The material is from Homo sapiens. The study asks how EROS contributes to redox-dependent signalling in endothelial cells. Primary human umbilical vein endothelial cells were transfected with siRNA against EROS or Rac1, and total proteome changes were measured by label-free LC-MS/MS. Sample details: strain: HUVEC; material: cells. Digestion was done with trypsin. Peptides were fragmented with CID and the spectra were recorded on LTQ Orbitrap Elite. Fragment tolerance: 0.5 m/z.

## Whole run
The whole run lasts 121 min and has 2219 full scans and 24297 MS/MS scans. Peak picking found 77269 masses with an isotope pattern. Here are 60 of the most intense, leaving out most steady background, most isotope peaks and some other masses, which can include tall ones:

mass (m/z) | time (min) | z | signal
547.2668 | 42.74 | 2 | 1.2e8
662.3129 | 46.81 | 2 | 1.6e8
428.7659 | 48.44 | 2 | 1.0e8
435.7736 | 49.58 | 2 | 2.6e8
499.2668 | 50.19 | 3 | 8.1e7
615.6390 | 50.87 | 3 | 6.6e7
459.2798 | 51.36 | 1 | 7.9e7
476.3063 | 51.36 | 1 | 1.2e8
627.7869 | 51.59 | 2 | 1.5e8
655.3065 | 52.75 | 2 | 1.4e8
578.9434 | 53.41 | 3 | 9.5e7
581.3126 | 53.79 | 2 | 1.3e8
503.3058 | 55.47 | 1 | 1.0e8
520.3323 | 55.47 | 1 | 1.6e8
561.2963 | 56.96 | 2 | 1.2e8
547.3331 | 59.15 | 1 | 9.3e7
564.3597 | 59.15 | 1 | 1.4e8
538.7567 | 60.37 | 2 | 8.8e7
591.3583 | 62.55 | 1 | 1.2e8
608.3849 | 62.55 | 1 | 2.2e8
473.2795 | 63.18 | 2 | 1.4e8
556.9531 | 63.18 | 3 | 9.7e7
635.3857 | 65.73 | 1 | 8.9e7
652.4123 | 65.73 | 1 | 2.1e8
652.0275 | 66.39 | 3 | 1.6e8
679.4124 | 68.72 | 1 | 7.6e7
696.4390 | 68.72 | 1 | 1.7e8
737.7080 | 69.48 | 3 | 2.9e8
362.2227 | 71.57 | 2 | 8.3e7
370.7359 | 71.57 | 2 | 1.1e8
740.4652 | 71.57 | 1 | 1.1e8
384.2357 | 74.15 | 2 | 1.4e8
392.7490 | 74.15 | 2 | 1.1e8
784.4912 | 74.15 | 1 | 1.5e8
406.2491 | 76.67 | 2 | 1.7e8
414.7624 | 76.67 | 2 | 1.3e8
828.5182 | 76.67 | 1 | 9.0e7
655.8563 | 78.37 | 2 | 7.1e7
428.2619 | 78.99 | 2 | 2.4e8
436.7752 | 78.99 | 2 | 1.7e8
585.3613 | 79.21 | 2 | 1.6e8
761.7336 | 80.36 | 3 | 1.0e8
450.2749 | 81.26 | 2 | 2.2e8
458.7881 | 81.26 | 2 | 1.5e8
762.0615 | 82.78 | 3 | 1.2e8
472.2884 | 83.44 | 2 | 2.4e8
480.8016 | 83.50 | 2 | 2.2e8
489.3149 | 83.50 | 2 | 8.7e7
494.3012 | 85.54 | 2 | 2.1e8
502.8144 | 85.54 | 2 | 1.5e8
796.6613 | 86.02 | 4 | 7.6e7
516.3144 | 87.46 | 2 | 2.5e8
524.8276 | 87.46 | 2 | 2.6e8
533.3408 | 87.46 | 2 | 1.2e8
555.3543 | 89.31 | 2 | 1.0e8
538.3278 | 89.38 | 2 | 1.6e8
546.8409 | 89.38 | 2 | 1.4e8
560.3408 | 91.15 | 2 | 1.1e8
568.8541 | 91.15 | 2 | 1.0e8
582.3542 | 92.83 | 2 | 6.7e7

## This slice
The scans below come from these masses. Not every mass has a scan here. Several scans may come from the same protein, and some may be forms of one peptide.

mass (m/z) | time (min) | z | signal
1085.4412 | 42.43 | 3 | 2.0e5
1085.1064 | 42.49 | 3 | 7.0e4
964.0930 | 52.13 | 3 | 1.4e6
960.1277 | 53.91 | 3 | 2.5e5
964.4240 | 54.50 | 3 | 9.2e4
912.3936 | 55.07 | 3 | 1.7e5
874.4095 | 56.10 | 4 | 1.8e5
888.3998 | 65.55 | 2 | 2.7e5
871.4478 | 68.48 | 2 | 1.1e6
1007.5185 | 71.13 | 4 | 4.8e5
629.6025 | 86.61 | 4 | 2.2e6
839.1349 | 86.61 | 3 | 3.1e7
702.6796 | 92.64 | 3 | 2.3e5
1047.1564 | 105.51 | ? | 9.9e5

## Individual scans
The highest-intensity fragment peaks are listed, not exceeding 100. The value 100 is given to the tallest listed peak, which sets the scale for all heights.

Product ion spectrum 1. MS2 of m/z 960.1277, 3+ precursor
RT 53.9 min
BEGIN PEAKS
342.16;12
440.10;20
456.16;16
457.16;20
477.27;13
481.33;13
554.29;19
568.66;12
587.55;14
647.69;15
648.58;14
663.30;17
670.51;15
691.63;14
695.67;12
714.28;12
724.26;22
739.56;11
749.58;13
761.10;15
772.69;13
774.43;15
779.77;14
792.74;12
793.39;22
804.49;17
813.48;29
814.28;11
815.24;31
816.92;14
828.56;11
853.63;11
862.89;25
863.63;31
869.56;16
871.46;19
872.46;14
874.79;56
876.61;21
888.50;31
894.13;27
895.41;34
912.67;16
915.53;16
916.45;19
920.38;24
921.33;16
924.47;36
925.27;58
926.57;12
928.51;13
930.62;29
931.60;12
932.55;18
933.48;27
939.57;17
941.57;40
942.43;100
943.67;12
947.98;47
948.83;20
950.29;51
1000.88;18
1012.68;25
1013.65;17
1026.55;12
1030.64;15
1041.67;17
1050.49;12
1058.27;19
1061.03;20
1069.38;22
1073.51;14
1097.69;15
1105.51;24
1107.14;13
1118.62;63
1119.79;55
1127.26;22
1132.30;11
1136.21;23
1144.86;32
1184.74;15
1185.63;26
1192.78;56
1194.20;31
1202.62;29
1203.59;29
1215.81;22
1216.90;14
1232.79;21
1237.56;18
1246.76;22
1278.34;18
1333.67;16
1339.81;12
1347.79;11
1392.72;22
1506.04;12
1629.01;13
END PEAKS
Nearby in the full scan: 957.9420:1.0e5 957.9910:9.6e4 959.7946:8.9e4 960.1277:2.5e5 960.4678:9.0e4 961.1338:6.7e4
Leading candidate: NANSSPVASTTPSASATTNPASATTLDQSK selected as M+1 (85%)
Fragment annotation: y(4) at 477.27 | y(8) at 863.63 | y(9) at 950.29 | y(11) at 1118.62 | y(12) at 1232.79 | y(13) at 1333.67 | y(19)^2 at 924.47 | y(22)^2 at 1069.38 | y(25)^2 at 1202.62 | b(7) at 670.51 | b(9) at 828.56 | b(11) at 1030.64 | b(25)^2 at 1144.86 | y(7)-H2O at 774.43 | y(9)-H2O at 932.55 | y(9)-NH3 at 933.48 | b(5)-NH3 at 457.16 | b(6)-NH3 at 554.29 | y(11) M+1 at 1119.79

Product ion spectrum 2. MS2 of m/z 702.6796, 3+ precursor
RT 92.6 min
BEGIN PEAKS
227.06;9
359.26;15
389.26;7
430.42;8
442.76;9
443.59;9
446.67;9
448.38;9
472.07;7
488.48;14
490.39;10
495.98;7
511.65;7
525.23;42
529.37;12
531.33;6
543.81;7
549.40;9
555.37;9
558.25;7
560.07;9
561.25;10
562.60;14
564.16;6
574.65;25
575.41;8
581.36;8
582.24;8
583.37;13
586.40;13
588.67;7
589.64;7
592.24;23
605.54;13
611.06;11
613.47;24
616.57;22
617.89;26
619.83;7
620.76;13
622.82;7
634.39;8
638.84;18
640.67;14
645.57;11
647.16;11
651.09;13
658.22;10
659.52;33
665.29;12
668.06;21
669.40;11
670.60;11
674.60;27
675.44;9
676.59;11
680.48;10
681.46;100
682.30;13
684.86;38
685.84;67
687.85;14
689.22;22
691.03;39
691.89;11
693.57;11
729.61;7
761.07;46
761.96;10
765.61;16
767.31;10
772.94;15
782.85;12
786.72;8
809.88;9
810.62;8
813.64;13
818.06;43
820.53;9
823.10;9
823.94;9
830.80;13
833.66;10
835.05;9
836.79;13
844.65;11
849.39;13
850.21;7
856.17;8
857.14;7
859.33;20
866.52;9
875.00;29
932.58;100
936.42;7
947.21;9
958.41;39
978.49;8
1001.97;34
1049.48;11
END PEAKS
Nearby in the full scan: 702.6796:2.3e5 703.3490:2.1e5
Leading candidate: MVMESGDWLVGGDLQVLEK (90%)
Fragment annotation: y(3) at 389.26 | y(4) at 488.48 | y(6) at 729.61 | y(7) at 844.65 | y(9) at 958.41 | y(10)^2 at 529.37 | b(8) at 936.42 | b(9) at 1049.48 | b(9)^2 at 525.23 | b(13)^2 at 689.22 | b(15)^2 at 809.88 | b(16)^2 at 859.33 | b(12)-H2O^2 at 622.82

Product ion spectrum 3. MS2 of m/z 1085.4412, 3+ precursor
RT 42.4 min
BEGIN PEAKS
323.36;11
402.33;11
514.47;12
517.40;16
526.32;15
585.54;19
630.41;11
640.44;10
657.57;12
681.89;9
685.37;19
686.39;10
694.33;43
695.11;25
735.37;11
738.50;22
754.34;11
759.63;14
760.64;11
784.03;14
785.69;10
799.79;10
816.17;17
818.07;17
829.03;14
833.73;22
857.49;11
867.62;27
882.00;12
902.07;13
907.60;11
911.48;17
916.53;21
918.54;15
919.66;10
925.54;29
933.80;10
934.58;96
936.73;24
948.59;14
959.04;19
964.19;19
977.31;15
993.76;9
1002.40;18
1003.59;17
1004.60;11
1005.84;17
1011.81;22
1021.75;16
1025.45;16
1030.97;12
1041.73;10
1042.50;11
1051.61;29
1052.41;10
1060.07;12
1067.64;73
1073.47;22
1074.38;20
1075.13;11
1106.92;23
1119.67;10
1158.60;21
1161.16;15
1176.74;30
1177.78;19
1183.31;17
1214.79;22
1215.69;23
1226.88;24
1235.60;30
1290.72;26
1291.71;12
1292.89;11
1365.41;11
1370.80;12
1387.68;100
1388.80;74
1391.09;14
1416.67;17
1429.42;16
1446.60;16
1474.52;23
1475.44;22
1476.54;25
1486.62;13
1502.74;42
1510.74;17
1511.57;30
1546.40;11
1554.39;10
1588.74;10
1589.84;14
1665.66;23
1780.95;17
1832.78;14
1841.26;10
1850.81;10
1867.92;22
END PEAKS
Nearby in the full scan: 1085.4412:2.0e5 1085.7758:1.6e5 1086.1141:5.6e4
Leading candidate: GYNHGQGSYSYSNSYNSPGGGGGSDYNYESK selected as M+1 (45%); else GYN(deam)HGQGSYSYSNSYNSPGGGGGSDYNYESK (20%); else GYNHGQGSYSYSN(deam)SYNSPGGGGGSDYNYESK (10%); else GYNHGQ(deam)GSYSYSNSYNSPGGGGGSDYNYESK (5%)
Fragment annotation for the first candidate: y(4) at 526.32 | y(5) at 640.44 | y(6)^2 at 402.33 | y(7) at 918.54 | y(10) at 1119.67 | y(11) at 1176.74 | y(13) at 1290.72 | y(14) at 1387.68 | y(14)^2 at 694.33 | y(16) at 1588.74 | y(19)^2 at 977.31 | b(6) at 657.57 | b(10) at 1051.61 | b(11) at 1214.79 | b(14) at 1502.74 | b(15) at 1665.66 | b(15)^2 at 833.73 | b(21)^2 at 1067.64 | b(29)^2 at 1510.74 | b(30)^2 at 1554.39 | y(11)-H2O at 1158.60 | y(12)-H2O at 1215.69 | y(7) M+1 at 919.66 | b(10) M+1 at 1052.41 | y(11) M+1 at 1177.78 | y(13) M+1 at 1291.71 | y(14) M+1 at 1388.80

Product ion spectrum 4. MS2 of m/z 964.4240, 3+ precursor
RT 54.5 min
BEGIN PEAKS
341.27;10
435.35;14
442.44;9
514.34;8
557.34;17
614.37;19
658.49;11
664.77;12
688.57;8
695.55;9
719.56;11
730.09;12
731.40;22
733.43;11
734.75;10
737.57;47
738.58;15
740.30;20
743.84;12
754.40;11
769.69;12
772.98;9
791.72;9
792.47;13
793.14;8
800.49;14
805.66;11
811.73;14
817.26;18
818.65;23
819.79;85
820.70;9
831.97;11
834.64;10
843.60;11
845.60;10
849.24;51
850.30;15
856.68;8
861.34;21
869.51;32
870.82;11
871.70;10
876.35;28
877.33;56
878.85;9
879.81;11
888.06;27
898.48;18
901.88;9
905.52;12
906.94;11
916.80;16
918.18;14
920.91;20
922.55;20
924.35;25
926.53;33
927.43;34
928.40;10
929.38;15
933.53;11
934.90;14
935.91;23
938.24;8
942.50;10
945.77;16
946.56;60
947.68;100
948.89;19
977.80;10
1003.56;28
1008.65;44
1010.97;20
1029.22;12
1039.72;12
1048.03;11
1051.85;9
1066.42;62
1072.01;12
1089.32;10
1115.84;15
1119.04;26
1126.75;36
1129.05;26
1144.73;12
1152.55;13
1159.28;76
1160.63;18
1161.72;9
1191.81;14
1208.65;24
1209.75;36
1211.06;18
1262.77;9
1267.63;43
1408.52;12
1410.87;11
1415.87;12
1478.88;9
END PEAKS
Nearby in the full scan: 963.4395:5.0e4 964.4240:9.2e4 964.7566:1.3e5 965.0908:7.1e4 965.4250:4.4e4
Leading candidate: NDQDTWDYTNPNLSGQ(deam)GDPGSNPNKR (35%); else NDQDTWDYTNPN(deam)LSGQGDPGSNPNKR (25%); else NDQDTWDYTN(deam)PNLSGQGDPGSNPNKR (15%); else NDQDTWDYTNPNLSGQGDPGSN(deam)PNKR (5%)
Fragment annotation for the first candidate: y(4) at 514.34 | y(8) at 869.51 | y(16)^2 at 819.79 | y(17)^2 at 877.33 | y(18)^2 at 927.43 | y(19)^2 at 1008.65 | y(20)^2 at 1066.42 | y(21)^2 at 1159.28 | y(23)^2 at 1267.63 | b(15)^2 at 861.34 | y(7)-H2O at 754.40 | y(11)-H2O at 1152.55

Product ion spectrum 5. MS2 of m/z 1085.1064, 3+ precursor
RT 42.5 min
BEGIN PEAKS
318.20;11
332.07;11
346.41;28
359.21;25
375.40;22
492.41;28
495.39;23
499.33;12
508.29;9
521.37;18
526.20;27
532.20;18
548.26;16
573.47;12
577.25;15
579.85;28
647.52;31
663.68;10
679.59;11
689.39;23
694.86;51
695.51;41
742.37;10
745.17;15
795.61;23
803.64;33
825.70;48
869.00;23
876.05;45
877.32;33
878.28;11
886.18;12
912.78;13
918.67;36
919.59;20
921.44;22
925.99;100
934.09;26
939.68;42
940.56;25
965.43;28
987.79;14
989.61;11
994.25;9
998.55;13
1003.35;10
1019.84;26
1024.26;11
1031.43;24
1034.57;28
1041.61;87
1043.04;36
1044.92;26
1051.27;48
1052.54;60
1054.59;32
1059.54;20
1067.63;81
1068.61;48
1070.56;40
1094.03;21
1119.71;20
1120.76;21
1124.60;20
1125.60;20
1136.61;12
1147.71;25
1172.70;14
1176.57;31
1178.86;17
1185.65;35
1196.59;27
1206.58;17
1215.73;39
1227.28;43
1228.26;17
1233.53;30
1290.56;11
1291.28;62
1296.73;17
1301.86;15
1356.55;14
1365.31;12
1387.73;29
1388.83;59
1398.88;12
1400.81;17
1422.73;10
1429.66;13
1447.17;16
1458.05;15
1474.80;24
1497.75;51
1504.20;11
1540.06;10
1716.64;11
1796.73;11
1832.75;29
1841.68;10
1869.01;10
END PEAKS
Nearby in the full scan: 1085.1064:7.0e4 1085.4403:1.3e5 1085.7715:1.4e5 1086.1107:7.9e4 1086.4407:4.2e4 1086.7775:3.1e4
Leading candidate: GYNHGQGSYSYSNSYNSPGGGGGSDYNYESK (99%)
Fragment annotation: y(6) at 803.64 | y(7) at 918.67 | y(10) at 1119.71 | y(11) at 1176.57 | y(12) at 1233.53 | y(13) at 1290.56 | y(14) at 1387.73 | y(15) at 1474.80 | y(23)^2 at 1227.28 | b(12) at 1301.86 | b(17)^2 at 934.09 | y(3)-NH3 at 346.41 | y(4)-H2O at 508.29 | b(3)-NH3 at 318.20 | b(10)-NH3 at 1034.57 | b(11)-H2O at 1196.59 | y(4) or b(10)^2 at 526.20 | y(7) M+1 at 919.59

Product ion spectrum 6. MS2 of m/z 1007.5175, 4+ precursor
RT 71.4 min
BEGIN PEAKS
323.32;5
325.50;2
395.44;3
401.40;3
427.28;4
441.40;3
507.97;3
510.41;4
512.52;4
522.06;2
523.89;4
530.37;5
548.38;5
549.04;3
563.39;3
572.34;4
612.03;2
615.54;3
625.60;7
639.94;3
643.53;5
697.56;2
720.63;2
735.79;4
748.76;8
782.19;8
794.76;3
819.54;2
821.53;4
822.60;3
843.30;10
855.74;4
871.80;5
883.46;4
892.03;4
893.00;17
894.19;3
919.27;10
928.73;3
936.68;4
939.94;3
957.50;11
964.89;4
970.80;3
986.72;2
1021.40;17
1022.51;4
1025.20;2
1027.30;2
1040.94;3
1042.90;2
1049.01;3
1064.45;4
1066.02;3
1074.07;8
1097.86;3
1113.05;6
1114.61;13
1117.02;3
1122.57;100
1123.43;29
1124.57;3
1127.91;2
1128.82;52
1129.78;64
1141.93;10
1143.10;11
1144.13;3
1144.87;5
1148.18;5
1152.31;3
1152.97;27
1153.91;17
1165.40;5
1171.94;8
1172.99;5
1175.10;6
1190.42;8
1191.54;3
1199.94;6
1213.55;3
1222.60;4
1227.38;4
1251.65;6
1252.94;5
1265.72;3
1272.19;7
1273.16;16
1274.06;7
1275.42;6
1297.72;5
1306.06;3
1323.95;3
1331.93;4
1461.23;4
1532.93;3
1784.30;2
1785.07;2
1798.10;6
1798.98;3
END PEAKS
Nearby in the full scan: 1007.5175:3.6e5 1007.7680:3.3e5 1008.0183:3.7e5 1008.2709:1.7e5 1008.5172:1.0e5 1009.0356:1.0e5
Leading candidate: LTDELAPPKPPLPEGEVPPPRPPPPEEKDEEFPEQ(deam)K (45%); else LTDELAPPKPPLPEGEVPPPR(cit)PPPPEEKDEEFPEQK (10%)
Fragment annotation for the first candidate: y(18)^2 at 1074.07 | y(19)^2 at 1122.57 | y(19)^3 at 748.76 | y(20)^2 at 1171.94 | y(20)^3 at 782.19 | y(24)^3 at 919.27 | y(30)^3 at 1128.82 | y(31)^3 at 1152.97 | b(5) at 572.34 | b(6) at 643.53 | b(16)^2 at 843.30

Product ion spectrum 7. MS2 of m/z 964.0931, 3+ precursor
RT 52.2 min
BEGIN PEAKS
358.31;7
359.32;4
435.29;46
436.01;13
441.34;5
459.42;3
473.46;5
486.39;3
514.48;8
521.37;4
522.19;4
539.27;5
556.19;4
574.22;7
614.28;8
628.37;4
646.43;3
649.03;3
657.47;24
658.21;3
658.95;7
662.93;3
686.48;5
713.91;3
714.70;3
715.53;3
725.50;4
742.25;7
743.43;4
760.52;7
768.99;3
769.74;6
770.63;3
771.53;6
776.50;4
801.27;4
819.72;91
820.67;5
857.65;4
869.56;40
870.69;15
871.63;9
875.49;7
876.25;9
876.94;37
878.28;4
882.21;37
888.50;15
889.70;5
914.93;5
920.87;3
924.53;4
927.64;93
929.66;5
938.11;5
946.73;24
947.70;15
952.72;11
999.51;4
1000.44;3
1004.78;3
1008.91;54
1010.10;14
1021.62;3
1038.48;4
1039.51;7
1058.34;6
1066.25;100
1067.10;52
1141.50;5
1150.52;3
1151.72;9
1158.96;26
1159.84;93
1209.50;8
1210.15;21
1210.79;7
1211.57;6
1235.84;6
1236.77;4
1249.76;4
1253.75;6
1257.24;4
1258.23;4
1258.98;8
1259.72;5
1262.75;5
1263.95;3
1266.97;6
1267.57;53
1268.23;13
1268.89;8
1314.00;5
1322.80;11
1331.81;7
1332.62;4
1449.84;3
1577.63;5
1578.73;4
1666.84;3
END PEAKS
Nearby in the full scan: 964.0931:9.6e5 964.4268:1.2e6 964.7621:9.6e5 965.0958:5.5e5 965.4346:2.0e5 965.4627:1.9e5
Leading candidate: NDQDTWDYTNPNLSGQGDPGSNPNKR (99%)
Fragment annotation: y(5) at 628.37 | y(6) at 715.53 | y(8) at 869.56 | y(8)^2 at 435.29 | y(13)^2 at 657.47 | y(14)^2 at 713.91 | y(16)^2 at 819.72 | y(17)^2 at 876.25 | y(19)^2 at 1008.91 | y(20)^2 at 1066.25 | y(21)^2 at 1158.96 | b(5) at 574.22 | b(7) at 875.49 | b(8) at 1038.48 | b(13) at 1577.63 | b(5)-H2O at 556.19 | b(6)-H2O at 742.25 | y(4) or y(15)^3 at 514.48 | y(22)^2 or y(12)-NH3 at 1209.50 | b(6)-H2O M+1 at 743.43 | y(8) M+1 at 870.69 | b(13) M+1 at 1578.73

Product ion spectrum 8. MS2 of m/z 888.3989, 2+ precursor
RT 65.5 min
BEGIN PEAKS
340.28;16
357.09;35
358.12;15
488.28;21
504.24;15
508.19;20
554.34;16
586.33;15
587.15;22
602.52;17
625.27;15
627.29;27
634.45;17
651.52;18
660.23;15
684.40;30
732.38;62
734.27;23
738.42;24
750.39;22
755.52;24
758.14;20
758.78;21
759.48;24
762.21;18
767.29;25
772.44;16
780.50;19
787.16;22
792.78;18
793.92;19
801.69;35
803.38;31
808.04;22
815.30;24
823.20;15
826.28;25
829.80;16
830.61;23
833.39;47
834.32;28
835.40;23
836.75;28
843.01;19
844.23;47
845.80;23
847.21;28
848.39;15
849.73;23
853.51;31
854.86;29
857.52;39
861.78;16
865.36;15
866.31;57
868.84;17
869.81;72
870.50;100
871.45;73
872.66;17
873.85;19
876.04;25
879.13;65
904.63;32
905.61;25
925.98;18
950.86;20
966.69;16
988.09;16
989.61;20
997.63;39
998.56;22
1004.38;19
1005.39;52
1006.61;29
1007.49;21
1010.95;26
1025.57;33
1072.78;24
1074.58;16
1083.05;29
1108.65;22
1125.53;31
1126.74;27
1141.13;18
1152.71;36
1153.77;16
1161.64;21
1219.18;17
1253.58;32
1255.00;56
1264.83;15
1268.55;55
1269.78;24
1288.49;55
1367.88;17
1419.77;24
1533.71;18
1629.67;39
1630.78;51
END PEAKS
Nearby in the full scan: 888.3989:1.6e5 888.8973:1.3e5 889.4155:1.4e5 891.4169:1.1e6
Leading candidate: NELMYQLEQDHDLQ (99%)
Fragment annotation: y(5) at 627.29 | y(9) at 1125.53 | y(10) at 1288.49 | b(3) at 357.09 | b(4) at 488.28 | b(13) at 1629.67 | b(6)-NH3 at 762.21 | b(8)-NH3 at 1004.38 | parent-H2O^2 at 879.13

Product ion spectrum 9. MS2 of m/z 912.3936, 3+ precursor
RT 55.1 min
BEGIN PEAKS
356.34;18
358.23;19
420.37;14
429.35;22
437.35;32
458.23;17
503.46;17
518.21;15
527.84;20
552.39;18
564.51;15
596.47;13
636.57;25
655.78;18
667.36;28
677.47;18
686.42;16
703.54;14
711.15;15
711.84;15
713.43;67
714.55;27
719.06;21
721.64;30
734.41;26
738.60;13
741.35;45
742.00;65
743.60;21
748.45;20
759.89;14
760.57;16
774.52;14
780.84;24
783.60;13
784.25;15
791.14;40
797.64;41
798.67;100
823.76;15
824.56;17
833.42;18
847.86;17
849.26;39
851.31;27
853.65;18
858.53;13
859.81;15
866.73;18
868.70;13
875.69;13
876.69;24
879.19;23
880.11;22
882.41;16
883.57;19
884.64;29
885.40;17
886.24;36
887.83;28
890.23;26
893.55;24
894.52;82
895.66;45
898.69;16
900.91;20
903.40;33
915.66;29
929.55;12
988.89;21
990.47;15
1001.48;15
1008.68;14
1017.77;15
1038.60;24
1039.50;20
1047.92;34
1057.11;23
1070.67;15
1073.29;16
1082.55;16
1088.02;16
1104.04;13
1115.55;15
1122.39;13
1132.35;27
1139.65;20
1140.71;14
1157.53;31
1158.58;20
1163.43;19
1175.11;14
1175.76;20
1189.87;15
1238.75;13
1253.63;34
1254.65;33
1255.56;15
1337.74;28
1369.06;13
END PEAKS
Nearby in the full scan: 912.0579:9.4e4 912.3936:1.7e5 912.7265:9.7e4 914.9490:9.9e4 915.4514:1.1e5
Leading candidate: unknown

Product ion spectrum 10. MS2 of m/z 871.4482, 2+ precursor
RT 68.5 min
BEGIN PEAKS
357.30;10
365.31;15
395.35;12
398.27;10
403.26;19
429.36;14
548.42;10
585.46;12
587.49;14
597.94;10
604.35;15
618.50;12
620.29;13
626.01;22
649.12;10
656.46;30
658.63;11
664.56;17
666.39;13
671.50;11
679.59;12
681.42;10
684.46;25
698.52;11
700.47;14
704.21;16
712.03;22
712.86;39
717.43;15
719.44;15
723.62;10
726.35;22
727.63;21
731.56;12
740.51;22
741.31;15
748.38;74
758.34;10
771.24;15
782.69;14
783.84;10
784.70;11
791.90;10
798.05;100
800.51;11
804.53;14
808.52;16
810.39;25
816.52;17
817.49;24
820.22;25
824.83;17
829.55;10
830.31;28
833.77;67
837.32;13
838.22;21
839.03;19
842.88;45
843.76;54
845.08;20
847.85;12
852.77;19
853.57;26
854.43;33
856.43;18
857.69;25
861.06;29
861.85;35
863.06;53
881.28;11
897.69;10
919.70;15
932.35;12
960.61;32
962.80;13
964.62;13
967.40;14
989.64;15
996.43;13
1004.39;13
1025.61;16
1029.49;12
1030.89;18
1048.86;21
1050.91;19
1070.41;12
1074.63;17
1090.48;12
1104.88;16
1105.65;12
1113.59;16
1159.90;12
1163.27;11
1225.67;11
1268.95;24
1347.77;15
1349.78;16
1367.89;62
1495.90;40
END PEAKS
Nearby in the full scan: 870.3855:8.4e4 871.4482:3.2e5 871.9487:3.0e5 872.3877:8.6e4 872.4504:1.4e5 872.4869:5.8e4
Leading candidate: LAPITSDPTEATAVGAVE (75%)
Fragment annotation: y(8) at 717.43 | y(14) at 1347.77 | b(4) at 395.35 | b(7) at 698.52 | b(10) at 1025.61 | b(13) at 1268.95 | b(14) at 1367.89 | b(16) at 1495.90 | y(4)-H2O at 357.30 | b(14)-H2O at 1349.78

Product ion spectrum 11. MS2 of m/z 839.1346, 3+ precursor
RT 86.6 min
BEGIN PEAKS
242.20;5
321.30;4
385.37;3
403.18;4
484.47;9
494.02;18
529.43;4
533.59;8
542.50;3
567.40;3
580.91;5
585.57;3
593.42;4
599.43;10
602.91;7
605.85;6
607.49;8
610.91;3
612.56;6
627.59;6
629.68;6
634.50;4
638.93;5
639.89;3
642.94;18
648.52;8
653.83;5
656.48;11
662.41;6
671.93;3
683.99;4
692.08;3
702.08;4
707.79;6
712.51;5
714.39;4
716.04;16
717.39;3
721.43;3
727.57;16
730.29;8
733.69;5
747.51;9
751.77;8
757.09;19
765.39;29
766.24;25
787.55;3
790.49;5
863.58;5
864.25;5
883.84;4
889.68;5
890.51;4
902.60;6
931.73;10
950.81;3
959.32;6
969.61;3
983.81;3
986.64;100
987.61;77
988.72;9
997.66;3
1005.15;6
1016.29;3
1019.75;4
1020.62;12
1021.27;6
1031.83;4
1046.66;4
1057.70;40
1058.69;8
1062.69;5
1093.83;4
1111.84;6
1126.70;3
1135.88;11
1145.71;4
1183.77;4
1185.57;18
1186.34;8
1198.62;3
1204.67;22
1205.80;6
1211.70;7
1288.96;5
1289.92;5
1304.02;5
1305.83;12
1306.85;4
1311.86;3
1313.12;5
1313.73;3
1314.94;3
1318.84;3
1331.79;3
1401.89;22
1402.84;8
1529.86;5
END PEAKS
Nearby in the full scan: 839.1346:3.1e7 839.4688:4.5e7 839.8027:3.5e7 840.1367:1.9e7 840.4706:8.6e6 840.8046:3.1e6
Leading candidate: VETGVLKPGMVVTFAPVNVTTEVK (99%)
Fragment annotation: y(7) at 790.49 | y(8) at 889.68 | y(9) at 986.64 | y(9)^2 at 494.02 | y(10) at 1057.70 | y(10)^2 at 529.43 | y(11) at 1204.67 | y(12) at 1305.83 | b(6) at 599.43 | b(7) at 727.57 | b(11) at 1111.84 | b(13) at 1311.86 | b(13)^2 at 656.48 | b(14)^2 at 730.29 | b(15) at 1529.86 | b(15)^2 at 765.39 | b(20)^2 at 1020.62 | b(22)^2 at 1135.88 | b(23)^2 at 1185.57 | y(9)-NH3 at 969.61 | y(9) M+1 at 987.61 | y(10) M+1 at 1058.69 | y(11) M+1 at 1205.80 | y(12) M+1 at 1306.85

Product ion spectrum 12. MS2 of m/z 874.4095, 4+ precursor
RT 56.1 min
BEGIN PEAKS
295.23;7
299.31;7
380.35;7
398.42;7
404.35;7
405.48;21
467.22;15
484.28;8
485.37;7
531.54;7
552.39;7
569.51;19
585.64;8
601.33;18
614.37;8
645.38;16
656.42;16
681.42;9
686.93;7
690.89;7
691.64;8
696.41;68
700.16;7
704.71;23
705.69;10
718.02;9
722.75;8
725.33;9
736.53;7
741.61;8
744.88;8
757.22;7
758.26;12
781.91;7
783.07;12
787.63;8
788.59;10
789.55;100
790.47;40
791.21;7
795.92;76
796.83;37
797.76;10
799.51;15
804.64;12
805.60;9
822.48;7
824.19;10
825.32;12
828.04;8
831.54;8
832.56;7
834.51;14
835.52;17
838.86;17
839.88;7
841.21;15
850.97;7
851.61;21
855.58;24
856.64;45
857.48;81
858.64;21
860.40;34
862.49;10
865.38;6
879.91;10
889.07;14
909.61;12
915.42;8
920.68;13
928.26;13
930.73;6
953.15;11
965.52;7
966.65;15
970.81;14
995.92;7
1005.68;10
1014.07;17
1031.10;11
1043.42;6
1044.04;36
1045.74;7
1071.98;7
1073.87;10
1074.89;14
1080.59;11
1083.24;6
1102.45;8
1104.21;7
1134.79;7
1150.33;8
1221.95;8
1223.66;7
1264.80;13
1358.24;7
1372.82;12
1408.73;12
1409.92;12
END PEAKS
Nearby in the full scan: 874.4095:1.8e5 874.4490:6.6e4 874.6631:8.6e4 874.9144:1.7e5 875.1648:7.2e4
Leading candidate: NAAFGQSGGAGSDSNSPGN(deam)VQPNSAPSVESHPVLEK (35%); else NAAFGQSGGAGSDSNSPGNVQ(deam)PNSAPSVESHPVLEK (30%); else NAAFGQSGGAGSDSNSPGNVQPN(deam)SAPSVESHPVLEK (10%)
Fragment annotation for the first candidate: y(7)^2 at 405.48 | y(15)^2 at 795.92 | y(17)^2 at 909.61 | y(20)^2 at 1044.04 | y(20)^3 at 696.41 | b(4) at 404.35 | b(16) at 1408.73 | b(18)^2 at 781.91 | b(20)^2 at 889.07 | b(21)^2 at 953.15 | b(20)-H2O^2 at 879.91 | b(16) M+1 at 1409.92

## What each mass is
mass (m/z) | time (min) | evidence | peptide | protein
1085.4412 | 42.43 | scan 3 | GYNHGQGSYSYSNSYNSPGGGGGSDYNYESK selected as M+1 (modification uncertain) | ILF3
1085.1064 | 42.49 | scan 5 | GYNHGQGSYSYSNSYNSPGGGGGSDYNYESK | ILF3
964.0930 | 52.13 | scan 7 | NDQDTWDYTNPNLSGQGDPGSNPNKR | HNRNPL
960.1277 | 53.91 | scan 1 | NANSSPVASTTPSASATTNPASATTLDQSK selected as M+1 | ANPEP
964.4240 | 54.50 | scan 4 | NDQDTWDYTNPNLSGQ(deam)GDPGSNPNKR (only a guess) | HNRNPL, if the peptide is right
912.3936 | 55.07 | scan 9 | no label | -
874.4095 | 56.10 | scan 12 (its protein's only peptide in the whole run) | NAAFGQSGGAGSDSNSPGN(deam)VQPNSAPSVESHPVLEK (only a guess) | YTHDF1, if the peptide is right (rests on one peptide)
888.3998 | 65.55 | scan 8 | NELMYQLEQDHDLQ | DHX9
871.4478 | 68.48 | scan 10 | LAPITSDPTEATAVGAVE (uncertain) | PKM, if the peptide is right
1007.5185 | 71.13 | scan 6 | LTDELAPPKPPLPEGEVPPPRPPPPEEKDEEFPEQ(deam)K (only a guess) | VCL, if the peptide is right
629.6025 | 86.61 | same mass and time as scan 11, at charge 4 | VETGVLKPGMVVTFAPVNVTTEVK | EEF1A1 (or a close relative)
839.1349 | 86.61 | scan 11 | VETGVLKPGMVVTFAPVNVTTEVK | EEF1A1 (or a close relative)
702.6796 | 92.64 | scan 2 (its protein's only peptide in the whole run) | MVMESGDWLVGGDLQVLEK | PAPSS2 (rests on one peptide)
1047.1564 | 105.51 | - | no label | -